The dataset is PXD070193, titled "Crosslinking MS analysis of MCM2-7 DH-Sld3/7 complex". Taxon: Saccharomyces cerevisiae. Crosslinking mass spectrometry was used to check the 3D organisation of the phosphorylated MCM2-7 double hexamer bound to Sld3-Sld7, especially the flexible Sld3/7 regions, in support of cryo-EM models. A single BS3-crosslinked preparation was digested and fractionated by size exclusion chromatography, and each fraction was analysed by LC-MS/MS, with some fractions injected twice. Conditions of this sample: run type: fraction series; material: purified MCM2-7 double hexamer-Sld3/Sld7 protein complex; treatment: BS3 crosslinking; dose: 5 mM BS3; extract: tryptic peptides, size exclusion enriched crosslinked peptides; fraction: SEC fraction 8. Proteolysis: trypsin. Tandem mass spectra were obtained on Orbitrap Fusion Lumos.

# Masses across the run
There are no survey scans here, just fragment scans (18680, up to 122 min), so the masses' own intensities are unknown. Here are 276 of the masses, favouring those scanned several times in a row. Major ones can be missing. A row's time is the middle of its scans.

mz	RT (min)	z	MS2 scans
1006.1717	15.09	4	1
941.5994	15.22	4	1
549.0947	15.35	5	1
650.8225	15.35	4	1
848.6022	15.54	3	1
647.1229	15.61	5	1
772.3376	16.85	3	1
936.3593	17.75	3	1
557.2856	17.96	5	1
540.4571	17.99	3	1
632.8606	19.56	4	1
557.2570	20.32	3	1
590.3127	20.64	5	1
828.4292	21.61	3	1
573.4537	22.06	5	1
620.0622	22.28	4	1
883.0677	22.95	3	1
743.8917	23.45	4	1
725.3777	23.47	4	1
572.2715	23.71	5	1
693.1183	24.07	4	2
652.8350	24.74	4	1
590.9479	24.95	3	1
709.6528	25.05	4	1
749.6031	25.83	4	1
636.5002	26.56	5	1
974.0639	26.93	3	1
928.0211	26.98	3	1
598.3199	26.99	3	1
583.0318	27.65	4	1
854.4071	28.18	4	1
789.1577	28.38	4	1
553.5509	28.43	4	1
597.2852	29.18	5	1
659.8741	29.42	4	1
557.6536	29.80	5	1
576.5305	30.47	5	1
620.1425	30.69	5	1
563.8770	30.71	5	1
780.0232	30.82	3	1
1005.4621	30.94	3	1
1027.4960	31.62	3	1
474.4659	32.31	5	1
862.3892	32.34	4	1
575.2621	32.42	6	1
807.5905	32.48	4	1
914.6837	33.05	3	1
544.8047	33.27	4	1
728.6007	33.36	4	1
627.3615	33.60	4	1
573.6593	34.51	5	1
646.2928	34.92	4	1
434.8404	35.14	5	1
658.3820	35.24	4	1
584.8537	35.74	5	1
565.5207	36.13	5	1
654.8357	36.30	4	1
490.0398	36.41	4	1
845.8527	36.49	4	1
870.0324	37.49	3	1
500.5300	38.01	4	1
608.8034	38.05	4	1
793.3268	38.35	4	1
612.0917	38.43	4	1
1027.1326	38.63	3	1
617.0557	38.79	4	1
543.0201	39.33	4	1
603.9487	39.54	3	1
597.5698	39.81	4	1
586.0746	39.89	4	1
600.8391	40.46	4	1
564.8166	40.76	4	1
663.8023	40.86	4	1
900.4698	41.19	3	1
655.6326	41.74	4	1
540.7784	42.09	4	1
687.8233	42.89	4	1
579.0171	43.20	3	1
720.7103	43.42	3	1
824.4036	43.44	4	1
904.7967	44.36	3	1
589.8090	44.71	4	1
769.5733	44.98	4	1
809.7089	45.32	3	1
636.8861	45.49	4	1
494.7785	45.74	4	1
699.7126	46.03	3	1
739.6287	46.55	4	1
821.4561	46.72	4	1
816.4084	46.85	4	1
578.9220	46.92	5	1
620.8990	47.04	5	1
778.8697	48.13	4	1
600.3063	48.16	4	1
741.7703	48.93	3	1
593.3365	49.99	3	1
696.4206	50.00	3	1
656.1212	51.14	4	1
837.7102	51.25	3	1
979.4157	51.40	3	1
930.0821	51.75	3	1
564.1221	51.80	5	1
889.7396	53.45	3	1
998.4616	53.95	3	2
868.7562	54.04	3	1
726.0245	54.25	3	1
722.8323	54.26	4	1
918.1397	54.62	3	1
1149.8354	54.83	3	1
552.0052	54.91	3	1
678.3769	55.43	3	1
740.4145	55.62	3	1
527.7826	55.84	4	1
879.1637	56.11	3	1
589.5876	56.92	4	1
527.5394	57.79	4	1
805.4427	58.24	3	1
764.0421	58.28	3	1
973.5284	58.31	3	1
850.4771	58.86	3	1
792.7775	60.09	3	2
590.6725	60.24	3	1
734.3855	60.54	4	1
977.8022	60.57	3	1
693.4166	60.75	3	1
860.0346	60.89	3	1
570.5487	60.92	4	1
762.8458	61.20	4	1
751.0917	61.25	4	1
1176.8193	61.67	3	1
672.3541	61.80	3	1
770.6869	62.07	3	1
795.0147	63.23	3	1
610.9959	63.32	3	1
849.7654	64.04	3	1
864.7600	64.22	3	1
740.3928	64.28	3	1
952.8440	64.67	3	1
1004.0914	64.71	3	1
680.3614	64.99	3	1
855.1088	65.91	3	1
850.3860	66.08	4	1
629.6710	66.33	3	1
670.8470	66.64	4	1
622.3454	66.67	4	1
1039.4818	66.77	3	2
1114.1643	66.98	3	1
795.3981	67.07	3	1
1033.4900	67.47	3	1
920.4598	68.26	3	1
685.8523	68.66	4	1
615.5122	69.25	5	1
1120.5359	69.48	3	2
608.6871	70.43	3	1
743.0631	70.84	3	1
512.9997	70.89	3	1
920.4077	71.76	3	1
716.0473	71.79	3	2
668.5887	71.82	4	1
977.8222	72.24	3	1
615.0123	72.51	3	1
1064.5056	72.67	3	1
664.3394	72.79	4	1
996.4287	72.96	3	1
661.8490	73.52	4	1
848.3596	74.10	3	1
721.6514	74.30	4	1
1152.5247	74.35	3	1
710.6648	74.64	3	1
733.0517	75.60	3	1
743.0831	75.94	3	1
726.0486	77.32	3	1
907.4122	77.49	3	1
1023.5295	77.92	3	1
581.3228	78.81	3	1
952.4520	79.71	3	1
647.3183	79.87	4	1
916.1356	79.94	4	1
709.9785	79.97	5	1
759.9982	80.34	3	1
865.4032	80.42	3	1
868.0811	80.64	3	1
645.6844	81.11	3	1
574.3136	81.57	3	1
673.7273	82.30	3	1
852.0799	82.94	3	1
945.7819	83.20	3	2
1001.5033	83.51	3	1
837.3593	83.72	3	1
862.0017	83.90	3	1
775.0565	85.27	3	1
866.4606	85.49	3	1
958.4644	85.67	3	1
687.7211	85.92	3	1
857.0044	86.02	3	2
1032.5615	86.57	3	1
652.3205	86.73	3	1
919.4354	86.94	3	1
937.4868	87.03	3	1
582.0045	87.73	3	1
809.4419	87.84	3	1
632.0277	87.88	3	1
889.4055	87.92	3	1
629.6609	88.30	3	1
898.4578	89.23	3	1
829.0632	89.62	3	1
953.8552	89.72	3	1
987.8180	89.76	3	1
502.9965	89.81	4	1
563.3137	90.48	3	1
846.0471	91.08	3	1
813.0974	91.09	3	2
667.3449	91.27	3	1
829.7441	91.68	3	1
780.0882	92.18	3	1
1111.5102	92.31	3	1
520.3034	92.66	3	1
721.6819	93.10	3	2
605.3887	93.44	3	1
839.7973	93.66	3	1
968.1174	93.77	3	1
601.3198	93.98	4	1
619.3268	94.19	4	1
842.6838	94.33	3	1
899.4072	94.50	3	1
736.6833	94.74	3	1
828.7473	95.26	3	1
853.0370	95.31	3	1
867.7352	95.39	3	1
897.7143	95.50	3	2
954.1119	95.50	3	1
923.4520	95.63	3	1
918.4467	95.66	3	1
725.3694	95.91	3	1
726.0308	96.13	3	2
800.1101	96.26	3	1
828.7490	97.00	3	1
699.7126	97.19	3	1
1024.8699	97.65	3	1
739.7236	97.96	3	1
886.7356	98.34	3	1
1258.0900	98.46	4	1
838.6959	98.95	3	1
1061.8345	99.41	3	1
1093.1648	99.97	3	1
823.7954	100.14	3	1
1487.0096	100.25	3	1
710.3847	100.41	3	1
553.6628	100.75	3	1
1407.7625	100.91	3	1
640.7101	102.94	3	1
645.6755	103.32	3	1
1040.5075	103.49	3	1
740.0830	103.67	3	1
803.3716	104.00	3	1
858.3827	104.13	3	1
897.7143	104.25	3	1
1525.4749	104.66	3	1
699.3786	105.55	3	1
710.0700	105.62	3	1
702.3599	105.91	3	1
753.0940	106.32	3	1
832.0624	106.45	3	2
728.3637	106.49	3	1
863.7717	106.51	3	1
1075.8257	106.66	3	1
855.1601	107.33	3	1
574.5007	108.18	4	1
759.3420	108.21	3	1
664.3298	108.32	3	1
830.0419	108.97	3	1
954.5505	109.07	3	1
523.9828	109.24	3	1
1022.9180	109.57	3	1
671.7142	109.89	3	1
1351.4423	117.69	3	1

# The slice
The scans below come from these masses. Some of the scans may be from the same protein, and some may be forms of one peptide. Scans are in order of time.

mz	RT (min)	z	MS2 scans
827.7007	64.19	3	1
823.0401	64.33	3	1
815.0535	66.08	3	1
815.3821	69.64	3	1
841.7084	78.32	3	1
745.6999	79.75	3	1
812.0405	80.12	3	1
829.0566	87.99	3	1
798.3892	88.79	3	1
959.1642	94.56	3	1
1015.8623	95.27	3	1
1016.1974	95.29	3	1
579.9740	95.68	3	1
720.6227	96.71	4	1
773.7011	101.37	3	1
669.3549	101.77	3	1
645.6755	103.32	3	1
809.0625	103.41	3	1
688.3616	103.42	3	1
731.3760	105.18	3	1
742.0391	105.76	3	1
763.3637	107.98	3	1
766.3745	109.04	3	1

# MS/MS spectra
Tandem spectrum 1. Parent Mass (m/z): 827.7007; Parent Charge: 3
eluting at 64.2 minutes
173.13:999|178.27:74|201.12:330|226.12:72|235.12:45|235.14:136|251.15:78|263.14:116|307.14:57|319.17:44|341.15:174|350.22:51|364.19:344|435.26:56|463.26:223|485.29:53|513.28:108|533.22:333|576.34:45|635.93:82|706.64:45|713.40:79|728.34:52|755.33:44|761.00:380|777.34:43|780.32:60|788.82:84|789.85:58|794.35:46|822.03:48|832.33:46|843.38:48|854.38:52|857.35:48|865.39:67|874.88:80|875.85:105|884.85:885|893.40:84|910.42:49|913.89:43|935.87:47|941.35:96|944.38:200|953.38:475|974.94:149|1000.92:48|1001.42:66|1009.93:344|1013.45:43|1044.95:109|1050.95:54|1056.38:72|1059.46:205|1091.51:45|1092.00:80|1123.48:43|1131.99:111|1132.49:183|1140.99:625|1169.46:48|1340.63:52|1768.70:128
Proposed peptide: TVYVIHPNC(+57.02)EVLDQLEPQDSS + a calcium ion in place of two protons (+37.947 Da) (site open) (toss-up)
Source protein: DNA replication licensing factor MCM6 (MCM6, P53091), if the peptide is right
Annotation: 173.13 (a2) | 201.12 (b2) | 226.12 (PQ internal) | 235.12 (HP internal) | 235.14 (VY-CO internal) | 251.15 (IH internal) | 263.14 (VY internal) | 341.15 (PQD internal) | 350.22 (VIH internal) | 364.19 (b3) | 435.26 (a4) | 463.26 (b4) | 513.28 (YVIH internal) | 533.22 (y5) | 576.34 (b5) | 706.64 (y18^3) | 713.40 (b6) | 761.00 (y19^3) | 822.03 (parent-NH3^3) | 941.35 (y8) | 944.38 (y16-H2O^2) | 953.38 (y16^2) | 974.94 (b16^2) | 1000.92 (y17-H2O^2) | 1001.42 (y17-NH3^2) | 1009.93 (y17^2) | 1050.95 (y18-NH3^2) | 1056.38 (y9) | 1059.46 (y18^2) | 1131.99 (y19-H2O^2) | 1132.49 (y19-NH3^2) | 1140.99 (y19^2) | 1169.46 (y10) | 1768.70 (y15)

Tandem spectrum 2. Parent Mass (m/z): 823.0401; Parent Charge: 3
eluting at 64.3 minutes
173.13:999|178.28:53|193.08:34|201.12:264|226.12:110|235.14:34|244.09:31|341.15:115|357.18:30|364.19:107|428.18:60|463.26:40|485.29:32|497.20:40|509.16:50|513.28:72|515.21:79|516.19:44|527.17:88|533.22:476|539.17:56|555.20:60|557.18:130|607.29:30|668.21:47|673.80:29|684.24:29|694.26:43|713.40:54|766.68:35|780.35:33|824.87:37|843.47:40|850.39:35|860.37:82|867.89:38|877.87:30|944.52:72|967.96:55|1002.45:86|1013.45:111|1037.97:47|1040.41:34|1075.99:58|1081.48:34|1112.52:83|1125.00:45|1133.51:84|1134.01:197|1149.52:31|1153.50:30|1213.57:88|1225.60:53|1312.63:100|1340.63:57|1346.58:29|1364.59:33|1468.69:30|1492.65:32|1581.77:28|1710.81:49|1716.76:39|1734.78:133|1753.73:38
Proposed peptide: TVYVIHPNC(+57.02)EVLDQLEPQDSS plus an aluminium ion in place of three protons (+23.958 Da), site not determined (toss-up)
Source protein: DNA replication licensing factor MCM6 (MCM6, P53091), if the peptide is right
Annotation: 173.13 (a2) | 193.08 (y2) | 201.12 (b2) | 226.12 (PQ internal) | 244.09 (DQ internal) | 341.15 (PQD internal) | 357.18 (LDQ internal) | 364.19 (b3) | 428.18 (PQDS internal) | 463.26 (b4) | 513.28 (YVIH internal) | 515.21 (y5-H2O) | 516.19 (y5-NH3) | 533.22 (y5) | 607.29 (b10^2) | 668.21 (y6-H2O) | 713.40 (b6) | 1125.00 (y19-H2O^2) | 1213.57 (b10) | 1312.63 (b11)

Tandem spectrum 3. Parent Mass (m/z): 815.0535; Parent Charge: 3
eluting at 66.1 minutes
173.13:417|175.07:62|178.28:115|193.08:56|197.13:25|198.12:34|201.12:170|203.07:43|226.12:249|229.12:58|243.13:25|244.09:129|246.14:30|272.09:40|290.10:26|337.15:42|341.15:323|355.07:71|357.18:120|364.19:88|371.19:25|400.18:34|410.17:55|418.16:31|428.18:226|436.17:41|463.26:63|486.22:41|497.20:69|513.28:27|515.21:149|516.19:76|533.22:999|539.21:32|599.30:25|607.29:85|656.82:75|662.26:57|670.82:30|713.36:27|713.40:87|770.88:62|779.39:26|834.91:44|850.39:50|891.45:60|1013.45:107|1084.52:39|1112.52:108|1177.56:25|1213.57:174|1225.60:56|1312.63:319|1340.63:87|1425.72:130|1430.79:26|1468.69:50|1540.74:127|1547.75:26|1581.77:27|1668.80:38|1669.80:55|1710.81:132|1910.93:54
Proposed peptide: TVYVIHPNC(+57.02)EVLDQLEPQDSS (near certain)
Source protein: DNA replication licensing factor MCM6 (MCM6, P53091)
Annotation: 173.13 (a2) | 175.07 (y2-H2O) | 193.08 (y2) | 198.12 (PQ-CO internal) | 201.12 (b2) | 203.07 (DS internal) | 226.12 (PQ internal) | 229.12 (EV internal) | 243.13 (LE internal) | 244.09 (DQ internal) | 290.10 (y3-H2O) | 341.15 (PQD internal) | 357.18 (LDQ internal) | 364.19 (b3) | 371.19 (QLE internal) | 418.16 (y4-H2O) | 428.18 (PQDS internal) | 436.17 (y4) | 463.26 (b4) | 486.22 (DQLE internal) | 513.28 (YVIH internal) | 515.21 (y5-H2O) | 516.19 (y5-NH3) | 533.22 (y5) | 607.29 (b10^2) | 656.82 (b11^2) | 662.26 (y6) | 713.36 (b12^2) | 713.40 (b6) | 770.88 (b13^2) | 834.91 (b14^2) | 891.45 (b15^2) | 1084.52 (b9) | 1213.57 (b10) | 1312.63 (b11) | 1425.72 (b12) | 1540.74 (b13) | 1668.80 (b14) | 1669.80 (b14+i) | 1910.93 (b16)

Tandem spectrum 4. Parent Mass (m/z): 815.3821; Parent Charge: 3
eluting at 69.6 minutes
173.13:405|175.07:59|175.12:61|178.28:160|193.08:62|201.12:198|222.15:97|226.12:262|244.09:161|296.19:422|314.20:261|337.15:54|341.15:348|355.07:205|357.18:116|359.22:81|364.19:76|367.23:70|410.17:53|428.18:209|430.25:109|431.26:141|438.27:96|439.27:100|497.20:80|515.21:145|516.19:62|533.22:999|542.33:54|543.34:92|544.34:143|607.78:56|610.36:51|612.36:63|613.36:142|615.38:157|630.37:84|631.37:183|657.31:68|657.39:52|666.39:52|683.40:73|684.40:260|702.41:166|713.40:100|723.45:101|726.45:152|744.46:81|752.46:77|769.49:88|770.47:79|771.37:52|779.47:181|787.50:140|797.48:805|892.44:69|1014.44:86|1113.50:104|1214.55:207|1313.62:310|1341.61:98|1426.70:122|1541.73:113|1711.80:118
Against scan 3, this peptide measures about 0.99 Da heavier. Recurring here: that scan's b2, b3, b6, y2 and y5. Moved by the same mass, divided by the ion's charge: scan 3's b10 to 1214.55, b10^2 to 607.78, b11 to 1313.62, b11^2 to 657.31, b12 to 1426.70.
Proposed peptide: TVYVIHPN(+0.98)C(+57.02)EVLDQLEPQDSS (very likely)
Source protein: DNA replication licensing factor MCM6 (MCM6, P53091)
Annotation: 173.13 (a2) | 175.07 (y2-H2O) | 193.08 (y2) | 201.12 (b2) | 341.15 (PQD internal) | 357.18 (LDQ internal) | 364.19 (b3) | 428.18 (PQDS internal) | 515.21 (y5-H2O) | 516.19 (y5-NH3) | 533.22 (y5) | 607.78 (b10^2) | 657.31 (b11^2) | 713.40 (b6) | 771.37 (b13^2) | 1113.50 (y10-H2O) | 1214.55 (b10) | 1313.62 (b11) | 1341.61 (y12-H2O) | 1426.70 (b12) | 1541.73 (b13)

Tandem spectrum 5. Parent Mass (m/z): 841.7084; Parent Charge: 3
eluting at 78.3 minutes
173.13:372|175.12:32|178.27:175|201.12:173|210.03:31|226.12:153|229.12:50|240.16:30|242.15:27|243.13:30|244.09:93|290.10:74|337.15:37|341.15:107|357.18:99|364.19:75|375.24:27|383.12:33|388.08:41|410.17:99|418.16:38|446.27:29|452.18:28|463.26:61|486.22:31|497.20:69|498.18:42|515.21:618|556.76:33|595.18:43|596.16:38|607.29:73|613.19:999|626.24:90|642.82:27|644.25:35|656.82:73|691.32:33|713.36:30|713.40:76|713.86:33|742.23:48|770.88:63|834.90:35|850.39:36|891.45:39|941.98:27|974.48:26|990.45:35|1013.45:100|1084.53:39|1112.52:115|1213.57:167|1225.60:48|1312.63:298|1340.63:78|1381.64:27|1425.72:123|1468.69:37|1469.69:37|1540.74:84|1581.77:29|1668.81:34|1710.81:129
Against scan 3, this peptide measures about 79.96 Da heavier. The peaks in common include scan 3's b11^2, b12, b12^2, b13, b13^2, b14, b14^2 and b15^2. Shifted by that mass: scan 3's y5 to 613.19, y6 to 742.23.
Proposed peptide: TVYVIHPNC(+57.02)EVLDQLEPQDS(+79.97)S (very likely); TVYVIHPNC(+57.02)EVLDQLEPQDSS(+79.97) (long shot)
Localization is not certain.
Source protein: DNA replication licensing factor MCM6 (MCM6, P53091)
Annotation, taking the likeliest candidate: 173.13 (a2) | 201.12 (b2) | 226.12 (PQ internal) | 229.12 (EV internal) | 242.15 (QL internal) | 243.13 (LE internal) | 244.09 (DQ internal) | 290.10 (y3-H3PO4) | 341.15 (PQD internal) | 357.18 (LDQ internal) | 364.19 (b3) | 388.08 (y3) | 418.16 (y4-H3PO4) | 463.26 (b4) | 486.22 (DQLE internal) | 515.21 (y5-H3PO4) | 595.18 (y5-H2O) | 596.16 (y5-NH3) | 607.29 (b10^2) | 613.19 (y5) | 644.25 (y6-H3PO4) | 656.82 (b11^2) | 713.36 (b12^2) | 713.40 (b6) | 713.86 (b12^2+i) | 742.23 (y6) | 770.88 (b13^2) | 834.90 (b14^2) | 891.45 (b15^2) | 1084.53 (b9) | 1213.57 (b10) | 1312.63 (b11) | 1425.72 (b12) | 1540.74 (b13) | 1668.81 (b14)

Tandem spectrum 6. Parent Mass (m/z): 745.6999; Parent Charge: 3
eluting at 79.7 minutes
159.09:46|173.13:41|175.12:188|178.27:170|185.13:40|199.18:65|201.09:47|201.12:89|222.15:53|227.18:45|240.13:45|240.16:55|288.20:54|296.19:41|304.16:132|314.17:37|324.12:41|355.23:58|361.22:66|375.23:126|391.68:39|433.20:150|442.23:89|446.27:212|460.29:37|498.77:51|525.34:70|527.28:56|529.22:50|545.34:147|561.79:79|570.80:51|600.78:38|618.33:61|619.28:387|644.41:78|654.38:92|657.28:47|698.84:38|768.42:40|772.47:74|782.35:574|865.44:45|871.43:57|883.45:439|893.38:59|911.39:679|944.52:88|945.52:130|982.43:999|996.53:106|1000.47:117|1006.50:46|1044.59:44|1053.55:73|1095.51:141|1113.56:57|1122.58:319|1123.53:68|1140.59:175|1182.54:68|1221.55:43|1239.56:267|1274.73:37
Proposed peptide: LLQK(+42.01)ENDLGSLAEYWEER (near certain)
Source protein: DNA replication licensing factor MCM6 (MCM6, P53091)
Annotation: 159.09 (Imm-W) | 173.13 (SL-CO internal) | 175.12 (y1) | 185.13 (LA internal) | 199.18 (a2) | 201.09 (AE internal) | 201.12 (SL internal) | 227.18 (b2) | 304.16 (y2) | 314.17 (LAE internal) | 355.23 (b3) | 391.68 (y5^2) | 433.20 (y3) | 442.23 (b7^2) | 498.77 (b8^2) | 525.34 (b4) | 527.28 (b9^2) | 529.22 (K(+42.01)END internal) | 561.79 (b10-H2O^2) | 570.80 (b10^2) | 618.33 (b11-H2O^2) | 619.28 (y4) | 654.38 (b5) | 768.42 (b6) | 782.35 (y5) | 865.44 (b7-H2O) | 883.45 (b7) | 893.38 (y6-H2O) | 911.39 (y6) | 982.43 (y7) | 996.53 (b8) | 1053.55 (b9) | 1095.51 (y8) | 1122.58 (b10-H2O) | 1140.59 (b10) | 1182.54 (y9) | 1221.55 (y10-H2O) | 1239.56 (y10)

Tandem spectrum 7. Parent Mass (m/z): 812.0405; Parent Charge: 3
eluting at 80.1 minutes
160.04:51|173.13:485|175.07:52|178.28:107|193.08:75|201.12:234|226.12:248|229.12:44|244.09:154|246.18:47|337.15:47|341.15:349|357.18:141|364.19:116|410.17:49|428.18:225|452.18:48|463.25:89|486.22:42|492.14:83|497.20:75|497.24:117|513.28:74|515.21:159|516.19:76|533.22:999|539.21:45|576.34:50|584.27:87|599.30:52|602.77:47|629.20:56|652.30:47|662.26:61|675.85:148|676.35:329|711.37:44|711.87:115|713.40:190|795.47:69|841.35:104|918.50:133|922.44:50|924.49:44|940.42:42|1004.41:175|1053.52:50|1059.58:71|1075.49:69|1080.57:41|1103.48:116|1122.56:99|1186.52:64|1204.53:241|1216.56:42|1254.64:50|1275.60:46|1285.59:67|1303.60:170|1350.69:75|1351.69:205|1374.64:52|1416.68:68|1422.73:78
Against scan 3, this peptide measures about 9.04 Da lighter. Recurring here: scan 3's b2, b3, b4, b6, y2, y5 and y6. Shifted by that mass, divided by the ion's charge: that scan's b9 to 1075.49, b10 to 1204.53, b10^2 to 602.77, b11 to 1303.60, b11^2 to 652.30.
Proposed peptide: TVYVIHPNC(+47.98)EVLDQLEPQDSS (very likely)
Source protein: DNA replication licensing factor MCM6 (MCM6, P53091)
Annotation: 173.13 (a2) | 175.07 (y2-H2O) | 193.08 (y2) | 201.12 (b2) | 226.12 (PQ internal) | 229.12 (EV internal) | 244.09 (DQ internal) | 341.15 (PQD internal) | 357.18 (LDQ internal) | 364.19 (b3) | 428.18 (PQDS internal) | 463.25 (b4) | 486.22 (DQLE internal) | 492.14 (PNC(+47.98)E internal) | 513.28 (YVIH internal) | 515.21 (y5-H2O) | 516.19 (y5-NH3) | 533.22 (y5) | 576.34 (b5) | 602.77 (b10^2) | 652.30 (b11^2) | 662.26 (y6) | 713.40 (b6) | 924.49 (b8) | 1075.49 (b9) | 1186.52 (b10-H2O) | 1204.53 (b10) | 1275.60 (a11) | 1285.59 (b11-H2O) | 1303.60 (b11) | 1416.68 (b12)

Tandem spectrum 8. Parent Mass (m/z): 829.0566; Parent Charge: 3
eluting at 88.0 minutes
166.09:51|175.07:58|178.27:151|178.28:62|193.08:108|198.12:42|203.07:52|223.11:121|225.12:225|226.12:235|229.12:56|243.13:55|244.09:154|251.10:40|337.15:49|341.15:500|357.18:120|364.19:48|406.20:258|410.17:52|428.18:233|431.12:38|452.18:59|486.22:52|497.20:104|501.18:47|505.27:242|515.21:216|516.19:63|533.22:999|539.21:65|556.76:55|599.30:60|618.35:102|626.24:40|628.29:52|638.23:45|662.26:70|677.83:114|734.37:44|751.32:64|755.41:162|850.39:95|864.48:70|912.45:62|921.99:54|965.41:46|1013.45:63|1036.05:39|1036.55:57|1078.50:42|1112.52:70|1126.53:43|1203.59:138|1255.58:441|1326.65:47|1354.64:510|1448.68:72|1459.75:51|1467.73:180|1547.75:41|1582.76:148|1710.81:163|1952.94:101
Against scan 3, this peptide measures about 42.01 Da heavier. Shared peaks include that scan's y2, y5 and y6. Shifted by that mass: scan 3's b2 to 243.13, b3 to 406.20, b4 to 505.27, b6 to 755.41, b9 to 1126.53.
Proposed peptide: (+42.01)-TVYVIHPNC(+57.02)EVLDQLEPQDSS (likely)
Source protein: DNA replication licensing factor MCM6 (MCM6, P53091), if the peptide is right
Annotation: 175.07 (y2-H2O) | 193.08 (y2) | 198.12 (PQ-CO internal) | 203.07 (DS internal) | 225.12 (b2-H2O) | 226.12 (PQ internal) | 229.12 (EV internal) | 243.13 (b2) | 244.09 (DQ internal) | 341.15 (PQD internal) | 357.18 (LDQ internal) | 406.20 (b3) | 428.18 (PQDS internal) | 486.22 (DQLE internal) | 501.18 (PNC(+57.02)E internal) | 505.27 (b4) | 515.21 (y5-H2O) | 516.19 (y5-NH3) | 533.22 (y5) | 618.35 (b5) | 628.29 (b10^2) | 662.26 (y6) | 677.83 (b11^2) | 734.37 (b12^2) | 755.41 (b6) | 912.45 (b15^2) | 1126.53 (b9) | 1255.58 (b10) | 1326.65 (a11) | 1354.64 (b11) | 1467.73 (b12) | 1582.76 (b13) | 1710.81 (b14) | 1952.94 (b16)

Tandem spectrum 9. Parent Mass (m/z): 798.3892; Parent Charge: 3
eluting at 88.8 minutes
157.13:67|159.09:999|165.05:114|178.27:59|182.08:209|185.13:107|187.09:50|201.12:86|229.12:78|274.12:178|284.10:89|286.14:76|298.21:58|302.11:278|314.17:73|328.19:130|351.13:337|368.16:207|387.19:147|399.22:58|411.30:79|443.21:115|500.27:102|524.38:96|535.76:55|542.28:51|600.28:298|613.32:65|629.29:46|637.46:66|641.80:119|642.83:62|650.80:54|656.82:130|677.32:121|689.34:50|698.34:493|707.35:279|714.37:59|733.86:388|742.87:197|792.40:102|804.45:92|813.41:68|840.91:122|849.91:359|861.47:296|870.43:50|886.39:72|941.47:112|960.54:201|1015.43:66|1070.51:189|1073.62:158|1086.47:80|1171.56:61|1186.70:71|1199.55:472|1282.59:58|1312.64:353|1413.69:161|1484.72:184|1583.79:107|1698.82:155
Proposed peptide: IAEVDREGAEELTAVDIVDWY (near certain)
Source protein: DNA replication licensing factor MCM6 (MCM6, P53091)
Annotation: 157.13 (a2) | 159.09 (Imm-W) | 182.08 (y1) | 185.13 (b2) | 201.12 (EV-CO internal) | 229.12 (EV internal) | 274.12 (DW-CO internal) | 286.14 (AVD internal) | 302.11 (DW internal) | 314.17 (b3) | 328.19 (VDI internal) | 368.16 (y2) | 387.19 (TAVD internal) | 399.22 (AVDI internal) | 443.21 (AEEL internal) | 535.76 (b10^2) | 600.28 (b11^2) | 656.82 (b12^2) | 698.34 (b13-H2O^2) | 707.35 (b13^2) | 733.86 (b14-H2O^2) | 742.87 (b14^2) | 792.40 (b15^2) | 813.41 (b7) | 840.91 (b16-H2O^2) | 849.91 (b16^2) | 870.43 (b8) | 941.47 (b9) | 1070.51 (b10) | 1171.56 (a11) | 1199.55 (b11) | 1312.64 (b12) | 1413.69 (b13) | 1484.72 (b14) | 1583.79 (b15) | 1698.82 (b16)

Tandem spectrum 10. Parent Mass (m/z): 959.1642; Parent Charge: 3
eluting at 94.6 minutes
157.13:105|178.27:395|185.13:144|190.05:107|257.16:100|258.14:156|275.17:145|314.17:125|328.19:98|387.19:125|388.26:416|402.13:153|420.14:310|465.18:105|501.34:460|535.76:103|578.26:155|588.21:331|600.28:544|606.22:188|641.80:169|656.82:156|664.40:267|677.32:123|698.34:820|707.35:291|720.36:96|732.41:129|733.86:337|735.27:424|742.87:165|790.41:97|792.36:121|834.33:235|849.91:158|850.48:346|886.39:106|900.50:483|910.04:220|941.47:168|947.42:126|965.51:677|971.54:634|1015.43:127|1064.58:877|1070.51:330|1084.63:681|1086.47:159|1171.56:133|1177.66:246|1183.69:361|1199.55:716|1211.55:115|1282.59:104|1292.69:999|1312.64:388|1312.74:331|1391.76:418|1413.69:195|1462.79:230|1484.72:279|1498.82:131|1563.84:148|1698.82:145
Against scan 9, the neutral mass is about 482.33 Da heavier. Shared peaks include scan 9's b12, b12^2, b13, b13^2, b14, b14^2, b16 and b16^2. Moved by the same mass: that scan's y1 to 664.40 (y5 here), y2 to 850.48 (y6 here).
Proposed peptide: IAEVDREGAEELTAVDIVDWYLLQK (near certain)
Source protein: DNA replication licensing factor MCM6 (MCM6, P53091)
Annotation: 157.13 (a2) | 185.13 (b2) | 257.16 (y2-H2O) | 258.14 (y2-NH3) | 275.17 (y2) | 314.17 (b3) | 328.19 (VDI internal) | 387.19 (TAVD internal) | 388.26 (y3) | 465.18 (DWY internal) | 501.34 (y4) | 535.76 (b10^2) | 578.26 (DWYL internal) | 600.28 (b11^2) | 656.82 (b12^2) | 664.40 (y5) | 698.34 (b13-H2O^2) | 707.35 (b13^2) | 733.86 (b14-H2O^2) | 742.87 (b14^2) | 849.91 (b16^2) | 850.48 (y6) | 941.47 (b9) | 965.51 (y7) | 1064.58 (y8) | 1070.51 (b10) | 1171.56 (a11) | 1177.66 (y9) | 1199.55 (b11) | 1292.69 (y10) | 1312.64 (b12) | 1391.76 (y11) | 1413.69 (b13) | 1462.79 (y12) | 1484.72 (b14) | 1563.84 (y13) | 1698.82 (b16)

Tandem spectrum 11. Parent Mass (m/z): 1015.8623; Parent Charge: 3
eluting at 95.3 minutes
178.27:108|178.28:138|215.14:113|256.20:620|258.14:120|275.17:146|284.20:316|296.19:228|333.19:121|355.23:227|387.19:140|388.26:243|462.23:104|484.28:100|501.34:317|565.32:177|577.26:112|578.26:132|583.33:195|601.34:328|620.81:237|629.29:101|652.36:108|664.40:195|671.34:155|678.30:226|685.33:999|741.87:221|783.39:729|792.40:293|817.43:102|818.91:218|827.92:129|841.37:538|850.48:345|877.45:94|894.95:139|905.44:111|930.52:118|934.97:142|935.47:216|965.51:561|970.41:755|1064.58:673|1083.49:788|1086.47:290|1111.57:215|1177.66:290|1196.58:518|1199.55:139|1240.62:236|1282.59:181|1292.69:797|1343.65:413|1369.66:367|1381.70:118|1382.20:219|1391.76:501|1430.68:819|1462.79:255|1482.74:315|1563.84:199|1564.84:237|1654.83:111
Relative to scan 10, the neutral mass is about 170.09 Da heavier. The peaks in common include that scan's y6, y7, y8, y9, y10, y11, y12 and y13. Shifted by that mass, divided by the ion's charge: that scan's b3 to 484.28 (b4 here), b9 to 1111.57 (b10 here), b10 to 1240.62 (b11 here), b10^2 to 620.81 (b11^2 here), b11 to 1369.66 (b12 here).
Proposed peptide: K(+42.01)IAEVDREGAEELTAVDIVDWYLLQK (toss-up); (+42.01)-KIAEVDREGAEELTAVDIVDWYLLQK (long shot)
Localization is not certain.
Source protein: DNA replication licensing factor MCM6 (MCM6, P53091)
Annotation, taking the likeliest candidate: 215.14 (LT internal) | 256.20 (a2) | 258.14 (y2-NH3) | 275.17 (y2) | 284.20 (b2) | 355.23 (b3) | 387.19 (TAVD internal) | 388.26 (y3) | 484.28 (b4) | 501.34 (y4) | 578.26 (DWYL internal) | 620.81 (b11^2) | 664.40 (y5) | 685.33 (b12^2) | 741.87 (b13^2) | 783.39 (b14-H2O^2) | 792.40 (b14^2) | 818.91 (b15-H2O^2) | 827.92 (b15^2) | 850.48 (y6) | 877.45 (b16^2) | 934.97 (b17^2) | 935.47 (b17^2+i) | 965.51 (y7) | 1064.58 (y8) | 1111.57 (b10) | 1177.66 (y9) | 1240.62 (b11) | 1292.69 (y10) | 1369.66 (b12) | 1381.70 (y24^2) | 1382.20 (y24^2+i) | 1391.76 (y11) | 1462.79 (y12) | 1482.74 (b13) | 1563.84 (y13) | 1564.84 (y13+i) | 1654.83 (b15)

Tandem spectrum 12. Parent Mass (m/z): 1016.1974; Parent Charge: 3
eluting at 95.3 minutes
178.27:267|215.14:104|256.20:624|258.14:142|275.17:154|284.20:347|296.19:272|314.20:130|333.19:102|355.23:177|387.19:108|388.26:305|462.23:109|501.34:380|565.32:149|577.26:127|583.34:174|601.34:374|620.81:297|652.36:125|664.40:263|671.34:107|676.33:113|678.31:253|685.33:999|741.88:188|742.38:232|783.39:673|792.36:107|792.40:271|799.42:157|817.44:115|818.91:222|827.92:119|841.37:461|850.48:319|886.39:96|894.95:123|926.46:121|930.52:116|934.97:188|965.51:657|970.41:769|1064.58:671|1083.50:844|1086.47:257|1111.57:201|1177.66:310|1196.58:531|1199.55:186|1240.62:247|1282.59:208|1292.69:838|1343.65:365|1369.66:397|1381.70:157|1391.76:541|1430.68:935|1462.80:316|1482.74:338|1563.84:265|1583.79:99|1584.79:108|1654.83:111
Proposed peptide: K(+42.01)IAEVDREGAEELTAVDIVDWYLLQK selected as M+1 (likely); (+42.01)-KIAEVDREGAEELTAVDIVDWYLLQK selected as M+1 (long shot)
Localization is not certain.
Source protein: DNA replication licensing factor MCM6 (MCM6, P53091)
Annotation, taking the likeliest candidate: 215.14 (LT internal) | 256.20 (a2) | 258.14 (y2-NH3) | 275.17 (y2) | 284.20 (b2) | 355.23 (b3) | 387.19 (TAVD internal) | 388.26 (y3) | 501.34 (y4) | 620.81 (b11^2) | 664.40 (y5) | 676.33 (b12-H2O^2) | 685.33 (b12^2) | 741.88 (b13^2) | 742.38 (b13^2+i) | 783.39 (b14-H2O^2) | 792.40 (b14^2) | 818.91 (b15-H2O^2) | 827.92 (b15^2) | 850.48 (y6) | 934.97 (b17^2) | 965.51 (y7) | 1064.58 (y8) | 1111.57 (b10) | 1177.66 (y9) | 1240.62 (b11) | 1292.69 (y10) | 1369.66 (b12) | 1381.70 (y24^2) | 1391.76 (y11) | 1462.80 (y12) | 1482.74 (b13) | 1563.84 (y13) | 1583.79 (b14) | 1584.79 (b14+i) | 1654.83 (b15)

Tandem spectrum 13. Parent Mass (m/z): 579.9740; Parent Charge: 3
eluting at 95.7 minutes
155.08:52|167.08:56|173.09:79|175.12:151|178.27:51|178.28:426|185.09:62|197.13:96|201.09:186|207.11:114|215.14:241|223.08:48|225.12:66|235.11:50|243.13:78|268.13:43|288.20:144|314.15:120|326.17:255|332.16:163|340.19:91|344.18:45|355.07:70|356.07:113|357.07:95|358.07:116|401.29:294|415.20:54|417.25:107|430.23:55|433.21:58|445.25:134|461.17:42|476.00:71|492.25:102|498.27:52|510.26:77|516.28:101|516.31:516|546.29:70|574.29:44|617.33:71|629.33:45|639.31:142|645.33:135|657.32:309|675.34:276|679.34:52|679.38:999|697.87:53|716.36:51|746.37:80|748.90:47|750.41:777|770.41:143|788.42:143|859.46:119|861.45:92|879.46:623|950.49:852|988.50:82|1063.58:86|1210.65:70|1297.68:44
Proposed peptide: EITPSFIAEAYDLLR (near certain)
Source protein: DNA replication licensing factor MCM6 (MCM6, P53091)
Annotation: 167.08 (PS-H2O internal) | 173.09 (AE-CO internal) | 175.12 (y1) | 185.09 (PS internal) | 201.09 (AE internal) | 207.11 (SF-CO internal) | 215.14 (a2) | 225.12 (b2-H2O) | 235.11 (SF internal) | 243.13 (b2) | 288.20 (y2) | 314.15 (PSF-H2O internal) | 326.17 (b3-H2O) | 332.16 (PSF internal) | 340.19 (y5^2) | 344.18 (b3) | 401.29 (y3) | 433.21 (TPSF internal) | 445.25 (PSFI internal) | 510.26 (b5-H2O) | 516.28 (PSFIA internal) | 516.31 (y4) | 645.33 (PSFIAE internal) | 657.32 (b6-H2O) | 675.34 (b6) | 679.38 (y5) | 697.87 (y12^2) | 750.41 (y6) | 770.41 (b7-H2O) | 788.42 (b7) | 859.46 (b8) | 861.45 (y7-H2O) | 879.46 (y7) | 950.49 (y8) | 988.50 (b9) | 1063.58 (y9) | 1210.65 (y10) | 1297.68 (y11)

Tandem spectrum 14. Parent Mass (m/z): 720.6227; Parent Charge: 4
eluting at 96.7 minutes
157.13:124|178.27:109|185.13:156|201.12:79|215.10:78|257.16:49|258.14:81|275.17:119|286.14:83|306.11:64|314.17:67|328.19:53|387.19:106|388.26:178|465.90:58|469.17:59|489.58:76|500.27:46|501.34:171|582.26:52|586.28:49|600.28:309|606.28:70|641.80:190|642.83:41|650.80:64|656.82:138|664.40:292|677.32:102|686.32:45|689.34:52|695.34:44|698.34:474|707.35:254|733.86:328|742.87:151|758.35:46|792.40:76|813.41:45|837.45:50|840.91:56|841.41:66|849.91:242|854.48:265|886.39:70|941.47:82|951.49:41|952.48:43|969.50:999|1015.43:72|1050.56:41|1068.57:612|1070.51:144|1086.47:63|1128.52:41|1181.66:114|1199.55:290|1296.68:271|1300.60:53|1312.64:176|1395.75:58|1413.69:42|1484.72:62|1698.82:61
Compared with scan 10, the neutral mass is about 3.99 Da heavier. Shared peaks include that scan's b14, b14^2, b16, b16^2, y2, y3, y4 and y5. Shifted by that mass: scan 10's y6 to 854.48, y7 to 969.50, y8 to 1068.57, y9 to 1181.66, y10 to 1296.68.
Proposed peptide: IAEVDREGAEELTAVDIVDW(+3.99)YLLQK (very likely)
Source protein: DNA replication licensing factor MCM6 (MCM6, P53091)
Annotation: 157.13 (a2) | 185.13 (b2) | 215.10 (VD internal) | 257.16 (y2-H2O) | 258.14 (y2-NH3) | 275.17 (y2) | 286.14 (AVD internal) | 306.11 (DW(+3.99) internal) | 314.17 (b3) | 328.19 (VDI internal) | 387.19 (TAVD internal) | 388.26 (y3) | 469.17 (DW(+3.99)Y internal) | 501.34 (y4) | 582.26 (DW(+3.99)YL internal) | 600.28 (b11^2) | 656.82 (b12^2) | 664.40 (y5) | 698.34 (b13-H2O^2) | 707.35 (b13^2) | 733.86 (b14-H2O^2) | 742.87 (b14^2) | 792.40 (b15^2) | 813.41 (b7) | 837.45 (y6-NH3) | 840.91 (b16-H2O^2) | 841.41 (b16-H2O^2+i) | 849.91 (b16^2) | 854.48 (y6) | 941.47 (b9) | 951.49 (y7-H2O) | 952.48 (y7-NH3) | 969.50 (y7) | 1050.56 (y8-H2O) | 1068.57 (y8) | 1070.51 (b10) | 1181.66 (y9) | 1199.55 (b11) | 1296.68 (y10) | 1312.64 (b12) | 1395.75 (y11) | 1413.69 (b13) | 1484.72 (b14) | 1698.82 (b16)

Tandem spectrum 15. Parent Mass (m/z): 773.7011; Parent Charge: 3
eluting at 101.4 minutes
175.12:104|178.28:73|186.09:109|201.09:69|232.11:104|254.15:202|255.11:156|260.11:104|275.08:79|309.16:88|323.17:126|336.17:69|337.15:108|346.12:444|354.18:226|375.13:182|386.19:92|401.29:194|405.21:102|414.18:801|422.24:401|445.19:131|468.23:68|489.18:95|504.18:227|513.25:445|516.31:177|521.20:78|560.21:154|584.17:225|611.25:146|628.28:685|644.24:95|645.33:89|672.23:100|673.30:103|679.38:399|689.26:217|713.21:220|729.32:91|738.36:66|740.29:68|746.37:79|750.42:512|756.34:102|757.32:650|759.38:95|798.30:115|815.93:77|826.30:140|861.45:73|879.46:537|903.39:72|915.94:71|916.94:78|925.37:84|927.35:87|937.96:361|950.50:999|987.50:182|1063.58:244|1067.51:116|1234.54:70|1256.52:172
Proposed peptide: not identified

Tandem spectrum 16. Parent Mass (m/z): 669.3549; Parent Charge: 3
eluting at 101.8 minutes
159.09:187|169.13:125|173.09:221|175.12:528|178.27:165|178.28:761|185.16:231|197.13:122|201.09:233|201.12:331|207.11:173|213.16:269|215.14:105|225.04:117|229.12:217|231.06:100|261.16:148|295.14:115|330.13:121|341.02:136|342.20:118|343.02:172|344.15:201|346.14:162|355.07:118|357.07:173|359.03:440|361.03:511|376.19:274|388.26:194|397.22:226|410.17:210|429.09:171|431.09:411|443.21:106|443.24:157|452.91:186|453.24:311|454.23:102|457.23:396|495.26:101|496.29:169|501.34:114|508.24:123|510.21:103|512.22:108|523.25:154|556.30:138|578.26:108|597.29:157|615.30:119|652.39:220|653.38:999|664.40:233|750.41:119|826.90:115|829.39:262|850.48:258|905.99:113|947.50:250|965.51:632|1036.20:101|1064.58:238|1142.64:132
Relative to scan 10, this peptide measures about 869.43 Da lighter. The peaks in common include that scan's y3, y4, y5, y6, y7 and y8. Shifted by that mass: that scan's b10 to 201.09 (b2 here), b11 to 330.13 (b3 here), b12 to 443.21 (b4 here), b14 to 615.30 (b6 here), b16 to 829.39 (b8 here).
Proposed peptide: AEELTAVDIVDWYLLQK (near certain)
Source protein: DNA replication licensing factor MCM6 (MCM6, P53091)
Annotation: 159.09 (Imm-W) | 173.09 (a2) | 201.09 (b2) | 330.13 (b3) | 388.26 (y3) | 443.21 (b4) | 501.34 (y4) | 578.26 (DWYL internal) | 597.29 (b6-H2O) | 615.30 (b6) | 664.40 (y5) | 829.39 (b8) | 850.48 (y6) | 947.50 (y7-H2O) | 965.51 (y7) | 1064.58 (y8)

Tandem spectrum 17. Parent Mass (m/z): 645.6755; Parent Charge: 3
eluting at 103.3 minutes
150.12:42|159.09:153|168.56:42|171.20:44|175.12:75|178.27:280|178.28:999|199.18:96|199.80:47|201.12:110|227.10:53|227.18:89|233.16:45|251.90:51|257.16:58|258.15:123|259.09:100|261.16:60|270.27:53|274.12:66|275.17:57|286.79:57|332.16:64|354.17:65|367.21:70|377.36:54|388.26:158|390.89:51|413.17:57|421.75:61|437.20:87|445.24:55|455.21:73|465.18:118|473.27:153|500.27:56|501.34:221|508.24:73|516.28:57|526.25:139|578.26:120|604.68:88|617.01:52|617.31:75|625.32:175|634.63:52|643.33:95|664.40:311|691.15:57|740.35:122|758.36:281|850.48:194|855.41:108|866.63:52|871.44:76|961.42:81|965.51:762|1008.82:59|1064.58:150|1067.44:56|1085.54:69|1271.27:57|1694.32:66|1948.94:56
Compared with scan 16, the neutral mass is about 71.04 Da lighter. The peaks in common include scan 16's y3, y4, y5, y6, y7 and y8. Moved by the same mass: scan 16's b3 to 259.09 (b2 here), b8 to 758.36 (b7 here).
Proposed peptide: EELTAVDIVDWYLLQK (near certain)
Source protein: DNA replication licensing factor MCM6 (MCM6, P53091)
Annotation: 159.09 (Imm-W) | 199.18 (LL-CO internal) | 227.18 (LL internal) | 257.16 (y2-H2O) | 258.15 (y2-NH3) | 259.09 (b2) | 275.17 (y2) | 354.17 (b3-H2O) | 388.26 (y3) | 455.21 (b4-H2O) | 465.18 (DWY internal) | 501.34 (y4) | 526.25 (b5-H2O) | 578.26 (DWYL internal) | 625.32 (b6-H2O) | 643.33 (b6) | 664.40 (y5) | 740.35 (b7-H2O) | 758.36 (b7) | 850.48 (y6) | 871.44 (b8) | 965.51 (y7) | 1064.58 (y8) | 1085.54 (b10)

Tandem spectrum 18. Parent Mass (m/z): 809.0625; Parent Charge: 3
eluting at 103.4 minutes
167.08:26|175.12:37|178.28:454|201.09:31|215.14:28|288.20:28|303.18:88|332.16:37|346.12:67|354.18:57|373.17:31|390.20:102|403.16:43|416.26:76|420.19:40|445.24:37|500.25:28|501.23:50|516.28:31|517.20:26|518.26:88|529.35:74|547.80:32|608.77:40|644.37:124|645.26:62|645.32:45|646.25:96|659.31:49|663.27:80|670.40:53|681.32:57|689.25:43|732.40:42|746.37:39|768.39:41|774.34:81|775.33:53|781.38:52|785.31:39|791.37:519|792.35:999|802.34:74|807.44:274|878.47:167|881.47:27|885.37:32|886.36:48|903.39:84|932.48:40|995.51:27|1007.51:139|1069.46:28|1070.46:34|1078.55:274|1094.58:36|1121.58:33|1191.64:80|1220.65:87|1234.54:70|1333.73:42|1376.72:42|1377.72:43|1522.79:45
Proposed peptide: ANC(+57.02)VDEITPSFIAEAYDLLRQ (near certain)
Source protein: DNA replication licensing factor MCM6 (MCM6, P53091)
Annotation: 303.18 (y2) | 332.16 (PSF internal) | 346.12 (b3) | 416.26 (y3) | 445.24 (PSFI internal) | 516.28 (PSFIA internal) | 529.35 (y4) | 644.37 (y5) | 645.32 (PSFIAE internal) | 689.25 (b6) | 774.34 (a7) | 785.31 (b7-NH3) | 802.34 (b7) | 807.44 (y6) | 878.47 (y7) | 885.37 (b8-H2O) | 886.36 (b8-NH3) | 903.39 (b8) | 1007.51 (y8) | 1069.46 (b10-H2O) | 1070.46 (b10-H2O+i) | 1078.55 (y9) | 1191.64 (y10) | 1234.54 (b11) | 1522.79 (y13)

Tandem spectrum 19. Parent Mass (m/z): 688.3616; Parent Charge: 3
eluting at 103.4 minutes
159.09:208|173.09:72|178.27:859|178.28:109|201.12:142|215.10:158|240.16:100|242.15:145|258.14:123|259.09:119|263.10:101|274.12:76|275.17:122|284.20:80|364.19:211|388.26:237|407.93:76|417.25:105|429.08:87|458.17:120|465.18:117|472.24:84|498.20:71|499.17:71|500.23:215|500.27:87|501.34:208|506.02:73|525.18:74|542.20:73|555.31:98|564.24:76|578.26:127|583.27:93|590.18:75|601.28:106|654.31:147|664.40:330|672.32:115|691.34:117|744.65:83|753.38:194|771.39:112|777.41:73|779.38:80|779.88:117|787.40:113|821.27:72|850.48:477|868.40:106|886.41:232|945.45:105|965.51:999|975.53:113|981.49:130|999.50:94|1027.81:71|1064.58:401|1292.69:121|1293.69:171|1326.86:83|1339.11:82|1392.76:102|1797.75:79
Against scan 16, this peptide measures about 57.02 Da heavier. Shared peaks include scan 16's y3, y4, y5, y6, y7 and y8. Moved by the same mass: scan 16's b4 to 500.23 (b5 here), b6 to 672.32 (b7 here), b8 to 886.41 (b9 here).
Proposed peptide: GAEELTAVDIVDWYLLQK (near certain)
Source protein: DNA replication licensing factor MCM6 (MCM6, P53091)
Annotation: 159.09 (Imm-W) | 173.09 (TA internal) | 215.10 (VD internal) | 242.15 (LQ internal) | 258.14 (y2-NH3) | 259.09 (EE internal) | 275.17 (y2) | 388.26 (y3) | 465.18 (DWY internal) | 472.24 (a5) | 500.23 (b5) | 501.34 (y4) | 564.24 (VDWY internal) | 578.26 (DWYL internal) | 583.27 (b6-H2O) | 601.28 (b6) | 654.31 (b7-H2O) | 664.40 (y5) | 672.32 (b7) | 753.38 (b8-H2O) | 771.39 (b8) | 850.48 (y6) | 868.40 (b9-H2O) | 886.41 (b9) | 965.51 (y7) | 981.49 (b10-H2O) | 999.50 (b10) | 1064.58 (y8) | 1292.69 (y10) | 1293.69 (y10+i)

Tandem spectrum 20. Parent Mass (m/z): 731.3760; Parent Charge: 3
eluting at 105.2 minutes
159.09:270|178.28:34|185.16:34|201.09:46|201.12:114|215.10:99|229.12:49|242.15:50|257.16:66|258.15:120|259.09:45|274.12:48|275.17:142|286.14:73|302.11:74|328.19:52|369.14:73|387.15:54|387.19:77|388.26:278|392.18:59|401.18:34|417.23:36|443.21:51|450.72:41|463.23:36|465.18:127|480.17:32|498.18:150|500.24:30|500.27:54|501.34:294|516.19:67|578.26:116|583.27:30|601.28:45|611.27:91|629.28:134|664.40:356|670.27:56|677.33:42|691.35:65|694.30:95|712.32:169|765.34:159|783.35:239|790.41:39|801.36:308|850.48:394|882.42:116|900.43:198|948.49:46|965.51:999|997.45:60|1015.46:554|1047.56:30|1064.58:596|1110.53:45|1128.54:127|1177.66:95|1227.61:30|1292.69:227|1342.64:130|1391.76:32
Against scan 19, the neutral mass is about 129.04 Da heavier. Recurring here: that scan's y2, y3, y4, y5, y6, y7, y8 and y10. Moved by the same mass: scan 19's b5 to 629.28 (b6 here), b7 to 801.36 (b8 here), b8 to 900.43 (b9 here), b9 to 1015.46 (b10 here), b10 to 1128.54 (b11 here).
Proposed peptide: EGAEELTAVDIVDWYLLQK (near certain)
Source protein: DNA replication licensing factor MCM6 (MCM6, P53091)
Annotation: 159.09 (Imm-W) | 201.09 (AE internal) | 201.12 (DI-CO internal) | 215.10 (VD internal) | 229.12 (DI internal) | 242.15 (LQ internal) | 257.16 (y2-H2O) | 258.15 (y2-NH3) | 259.09 (EE internal) | 274.12 (DW-CO internal) | 275.17 (y2) | 286.14 (AVD internal) | 302.11 (DW internal) | 328.19 (VDI internal) | 369.14 (b4-H2O) | 387.15 (b4) | 387.19 (TAVD internal) | 388.26 (y3) | 401.18 (VDW internal) | 417.23 (y6-NH3^2) | 443.21 (AEEL internal) | 463.23 (WYL internal) | 465.18 (DWY internal) | 498.18 (b5-H2O) | 501.34 (y4) | 516.19 (b5) | 578.26 (DWYL internal) | 601.28 (a6) | 611.27 (b6-H2O) | 629.28 (b6) | 664.40 (y5) | 712.32 (b7-H2O) | 783.35 (b8-H2O) | 801.36 (b8) | 850.48 (y6) | 882.42 (b9-H2O) | 900.43 (b9) | 948.49 (y7-NH3) | 965.51 (y7) | 997.45 (b10-H2O) | 1015.46 (b10) | 1047.56 (y8-NH3) | 1064.58 (y8) | 1110.53 (b11-H2O) | 1128.54 (b11) | 1177.66 (y9) | 1227.61 (b12) | 1292.69 (y10) | 1342.64 (b13) | 1391.76 (y11)

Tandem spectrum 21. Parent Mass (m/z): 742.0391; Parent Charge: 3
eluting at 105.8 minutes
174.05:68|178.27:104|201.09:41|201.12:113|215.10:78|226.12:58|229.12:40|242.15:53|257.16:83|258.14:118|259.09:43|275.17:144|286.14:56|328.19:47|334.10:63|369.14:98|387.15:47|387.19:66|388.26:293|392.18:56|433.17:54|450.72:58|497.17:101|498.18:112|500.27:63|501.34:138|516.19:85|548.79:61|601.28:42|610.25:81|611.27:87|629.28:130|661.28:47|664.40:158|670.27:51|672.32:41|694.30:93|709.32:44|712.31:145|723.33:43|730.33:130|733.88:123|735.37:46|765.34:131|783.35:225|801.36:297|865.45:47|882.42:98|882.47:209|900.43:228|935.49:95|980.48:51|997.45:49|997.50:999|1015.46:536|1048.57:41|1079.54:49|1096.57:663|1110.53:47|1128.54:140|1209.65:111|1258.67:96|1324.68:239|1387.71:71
Relative to scan 20, this peptide measures about 31.99 Da heavier. Shared peaks include scan 20's b8, b9, b10, b11, y2, y3, y4 and y5. Shifted by that mass: scan 20's y6 to 882.47, y7 to 997.50, y8 to 1096.57, y9 to 1209.65, y10 to 1324.68.
Proposed peptide: EGAEELTAVDIVDW(+31.99)YLLQK (very likely)
Source protein: DNA replication licensing factor MCM6 (MCM6, P53091)
Annotation: 201.09 (AE internal) | 201.12 (DI-CO internal) | 215.10 (VD internal) | 229.12 (DI internal) | 242.15 (LQ internal) | 257.16 (y2-H2O) | 258.14 (y2-NH3) | 259.09 (EE internal) | 275.17 (y2) | 286.14 (AVD internal) | 328.19 (VDI internal) | 334.10 (DW(+31.99) internal) | 369.14 (b4-H2O) | 387.15 (b4) | 387.19 (TAVD internal) | 388.26 (y3) | 433.17 (VDW(+31.99) internal) | 497.17 (DW(+31.99)Y internal) | 498.18 (b5-H2O) | 501.34 (y4) | 516.19 (b5) | 548.79 (y8^2) | 601.28 (a6) | 610.25 (DW(+31.99)YL internal) | 611.27 (b6-H2O) | 629.28 (b6) | 664.40 (y5) | 712.31 (b7-H2O) | 730.33 (b7) | 783.35 (b8-H2O) | 801.36 (b8) | 865.45 (y6-NH3) | 882.42 (b9-H2O) | 882.47 (y6) | 900.43 (b9) | 980.48 (y7-NH3) | 997.45 (b10-H2O) | 997.50 (y7) | 1015.46 (b10) | 1079.54 (y8-NH3) | 1096.57 (y8) | 1110.53 (b11-H2O) | 1128.54 (b11) | 1209.65 (y9) | 1324.68 (y10)

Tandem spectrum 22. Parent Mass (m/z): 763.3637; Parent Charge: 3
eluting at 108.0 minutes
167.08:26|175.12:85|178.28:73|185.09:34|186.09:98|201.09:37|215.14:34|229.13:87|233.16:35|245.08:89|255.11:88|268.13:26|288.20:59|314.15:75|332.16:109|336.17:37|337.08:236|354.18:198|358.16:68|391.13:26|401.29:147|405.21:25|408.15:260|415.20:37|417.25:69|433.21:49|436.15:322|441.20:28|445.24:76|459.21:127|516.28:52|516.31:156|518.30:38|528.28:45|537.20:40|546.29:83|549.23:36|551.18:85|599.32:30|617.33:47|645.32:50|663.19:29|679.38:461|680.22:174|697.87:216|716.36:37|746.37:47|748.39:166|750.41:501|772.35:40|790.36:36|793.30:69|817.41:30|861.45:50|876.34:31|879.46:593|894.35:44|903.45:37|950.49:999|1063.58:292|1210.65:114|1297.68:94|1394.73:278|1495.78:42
Against scan 13, the neutral mass is about 550.17 Da heavier. The peaks in common include that scan's y5, y6, y7, y8, y9, y10, y11 and y12^2. Moved by the same mass: scan 13's b2 to 793.30 (b7 here), b3 to 894.35 (b8 here).
Proposed peptide: ANC(+47.98)VDEITPSFIAEAYDLLR (very likely)
Source protein: DNA replication licensing factor MCM6 (MCM6, P53091)
Annotation: 167.08 (PS-H2O internal) | 175.12 (y1) | 185.09 (PS internal) | 186.09 (b2) | 201.09 (AE internal) | 215.14 (IT internal) | 245.08 (DE internal) | 288.20 (y2) | 314.15 (PSF-H2O internal) | 332.16 (PSF internal) | 337.08 (b3) | 358.16 (DEI internal) | 401.29 (y3) | 408.15 (a4) | 433.21 (TPSF internal) | 436.15 (b4) | 445.24 (PSFI internal) | 459.21 (DEIT internal) | 516.28 (PSFIA internal) | 516.31 (y4) | 551.18 (b5) | 645.32 (PSFIAE internal) | 663.19 (b6-NH3) | 679.38 (y5) | 680.22 (b6) | 697.87 (y12^2) | 748.39 (y13^2) | 750.41 (y6) | 793.30 (b7) | 861.45 (y7-H2O) | 876.34 (b8-H2O) | 879.46 (y7) | 894.35 (b8) | 950.49 (y8) | 1063.58 (y9) | 1210.65 (y10) | 1297.68 (y11) | 1394.73 (y12) | 1495.78 (y13)

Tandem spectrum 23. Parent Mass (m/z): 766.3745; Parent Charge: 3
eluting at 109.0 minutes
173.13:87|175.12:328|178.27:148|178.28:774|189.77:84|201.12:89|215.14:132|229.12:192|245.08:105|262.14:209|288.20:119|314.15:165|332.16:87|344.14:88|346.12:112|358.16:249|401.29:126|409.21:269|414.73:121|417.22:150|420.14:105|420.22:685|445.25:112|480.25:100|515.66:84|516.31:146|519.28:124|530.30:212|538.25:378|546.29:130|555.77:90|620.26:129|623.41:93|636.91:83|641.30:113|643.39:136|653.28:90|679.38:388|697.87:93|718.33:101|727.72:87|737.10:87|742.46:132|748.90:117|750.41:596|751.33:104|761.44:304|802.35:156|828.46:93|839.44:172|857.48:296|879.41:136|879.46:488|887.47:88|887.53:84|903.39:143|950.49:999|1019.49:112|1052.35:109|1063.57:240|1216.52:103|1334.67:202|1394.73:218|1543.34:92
Relative to scan 22, the neutral mass is about 9.03 Da heavier. Recurring here: that scan's y4, y5, y6, y7, y8, y9, y12 and y12^2. Moved by the same mass: scan 22's b3 to 346.12, b7 to 802.35, b8 to 903.39.
Proposed peptide: ANC(+57.02)VDEITPSFIAEAYDLLR (near certain)
Source protein: DNA replication licensing factor MCM6 (MCM6, P53091)
Annotation: 175.12 (y1) | 288.20 (y2) | 314.15 (PSF-H2O internal) | 332.16 (PSF internal) | 344.14 (VDE internal) | 346.12 (b3) | 358.16 (DEI internal) | 401.29 (y3) | 445.25 (PSFI internal) | 516.31 (y4) | 679.38 (y5) | 697.87 (y12^2) | 750.41 (y6) | 802.35 (b7) | 879.46 (y7) | 903.39 (b8) | 950.49 (y8) | 1063.57 (y9) | 1394.73 (y12)

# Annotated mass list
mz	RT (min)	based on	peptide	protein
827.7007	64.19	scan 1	TVYVIHPNC(+57.02)EVLDQLEPQDSS + a calcium ion in place of two protons (+37.947 Da) (site open) (only a guess)	MCM6, if the peptide is right
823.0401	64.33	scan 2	TVYVIHPNC(+57.02)EVLDQLEPQDSS and an aluminium ion in place of three protons (+23.958 Da), position not fixed by the fragments (only a guess)	MCM6, if the peptide is right
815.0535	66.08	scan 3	TVYVIHPNC(+57.02)EVLDQLEPQDSS	MCM6
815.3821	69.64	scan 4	TVYVIHPN(+0.98)C(+57.02)EVLDQLEPQDSS	MCM6
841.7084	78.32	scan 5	TVYVIHPNC(+57.02)EVLDQLEPQDS(+79.97)S (site uncertain)	MCM6
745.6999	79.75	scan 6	LLQK(+42.01)ENDLGSLAEYWEER	MCM6
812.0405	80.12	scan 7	TVYVIHPNC(+47.98)EVLDQLEPQDSS	MCM6
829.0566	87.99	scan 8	(+42.01)-TVYVIHPNC(+57.02)EVLDQLEPQDSS (uncertain)	MCM6, if the peptide is right
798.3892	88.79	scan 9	IAEVDREGAEELTAVDIVDWY	MCM6
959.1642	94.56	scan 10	IAEVDREGAEELTAVDIVDWYLLQK	MCM6
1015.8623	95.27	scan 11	K(+42.01)IAEVDREGAEELTAVDIVDWYLLQK (site uncertain)	MCM6
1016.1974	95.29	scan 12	K(+42.01)IAEVDREGAEELTAVDIVDWYLLQK selected as M+1 (site uncertain)	MCM6
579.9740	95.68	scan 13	EITPSFIAEAYDLLR	MCM6
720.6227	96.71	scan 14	IAEVDREGAEELTAVDIVDW(+3.99)YLLQK	MCM6
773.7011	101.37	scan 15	unknown	-
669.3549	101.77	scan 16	AEELTAVDIVDWYLLQK	MCM6
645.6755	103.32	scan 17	EELTAVDIVDWYLLQK	MCM6
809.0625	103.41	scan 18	ANC(+57.02)VDEITPSFIAEAYDLLRQ	MCM6
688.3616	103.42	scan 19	GAEELTAVDIVDWYLLQK	MCM6
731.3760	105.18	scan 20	EGAEELTAVDIVDWYLLQK	MCM6
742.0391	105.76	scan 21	EGAEELTAVDIVDW(+31.99)YLLQK	MCM6
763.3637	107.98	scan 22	ANC(+47.98)VDEITPSFIAEAYDLLR	MCM6
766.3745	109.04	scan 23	ANC(+57.02)VDEITPSFIAEAYDLLR	MCM6

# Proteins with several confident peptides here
- Scans 3, 4, 5, 6, 7, 9, 10, 11, 12, 13, 14, 16, 17, 18, 19, 20, 21, 22 and 23: 12 peptides of DNA replication licensing factor MCM6 (MCM6, P53091). These scans cover residues 813-833, 919-958 and 997-1017 of its 1017 residues. Scans 1, 2 and 8 may belong here too.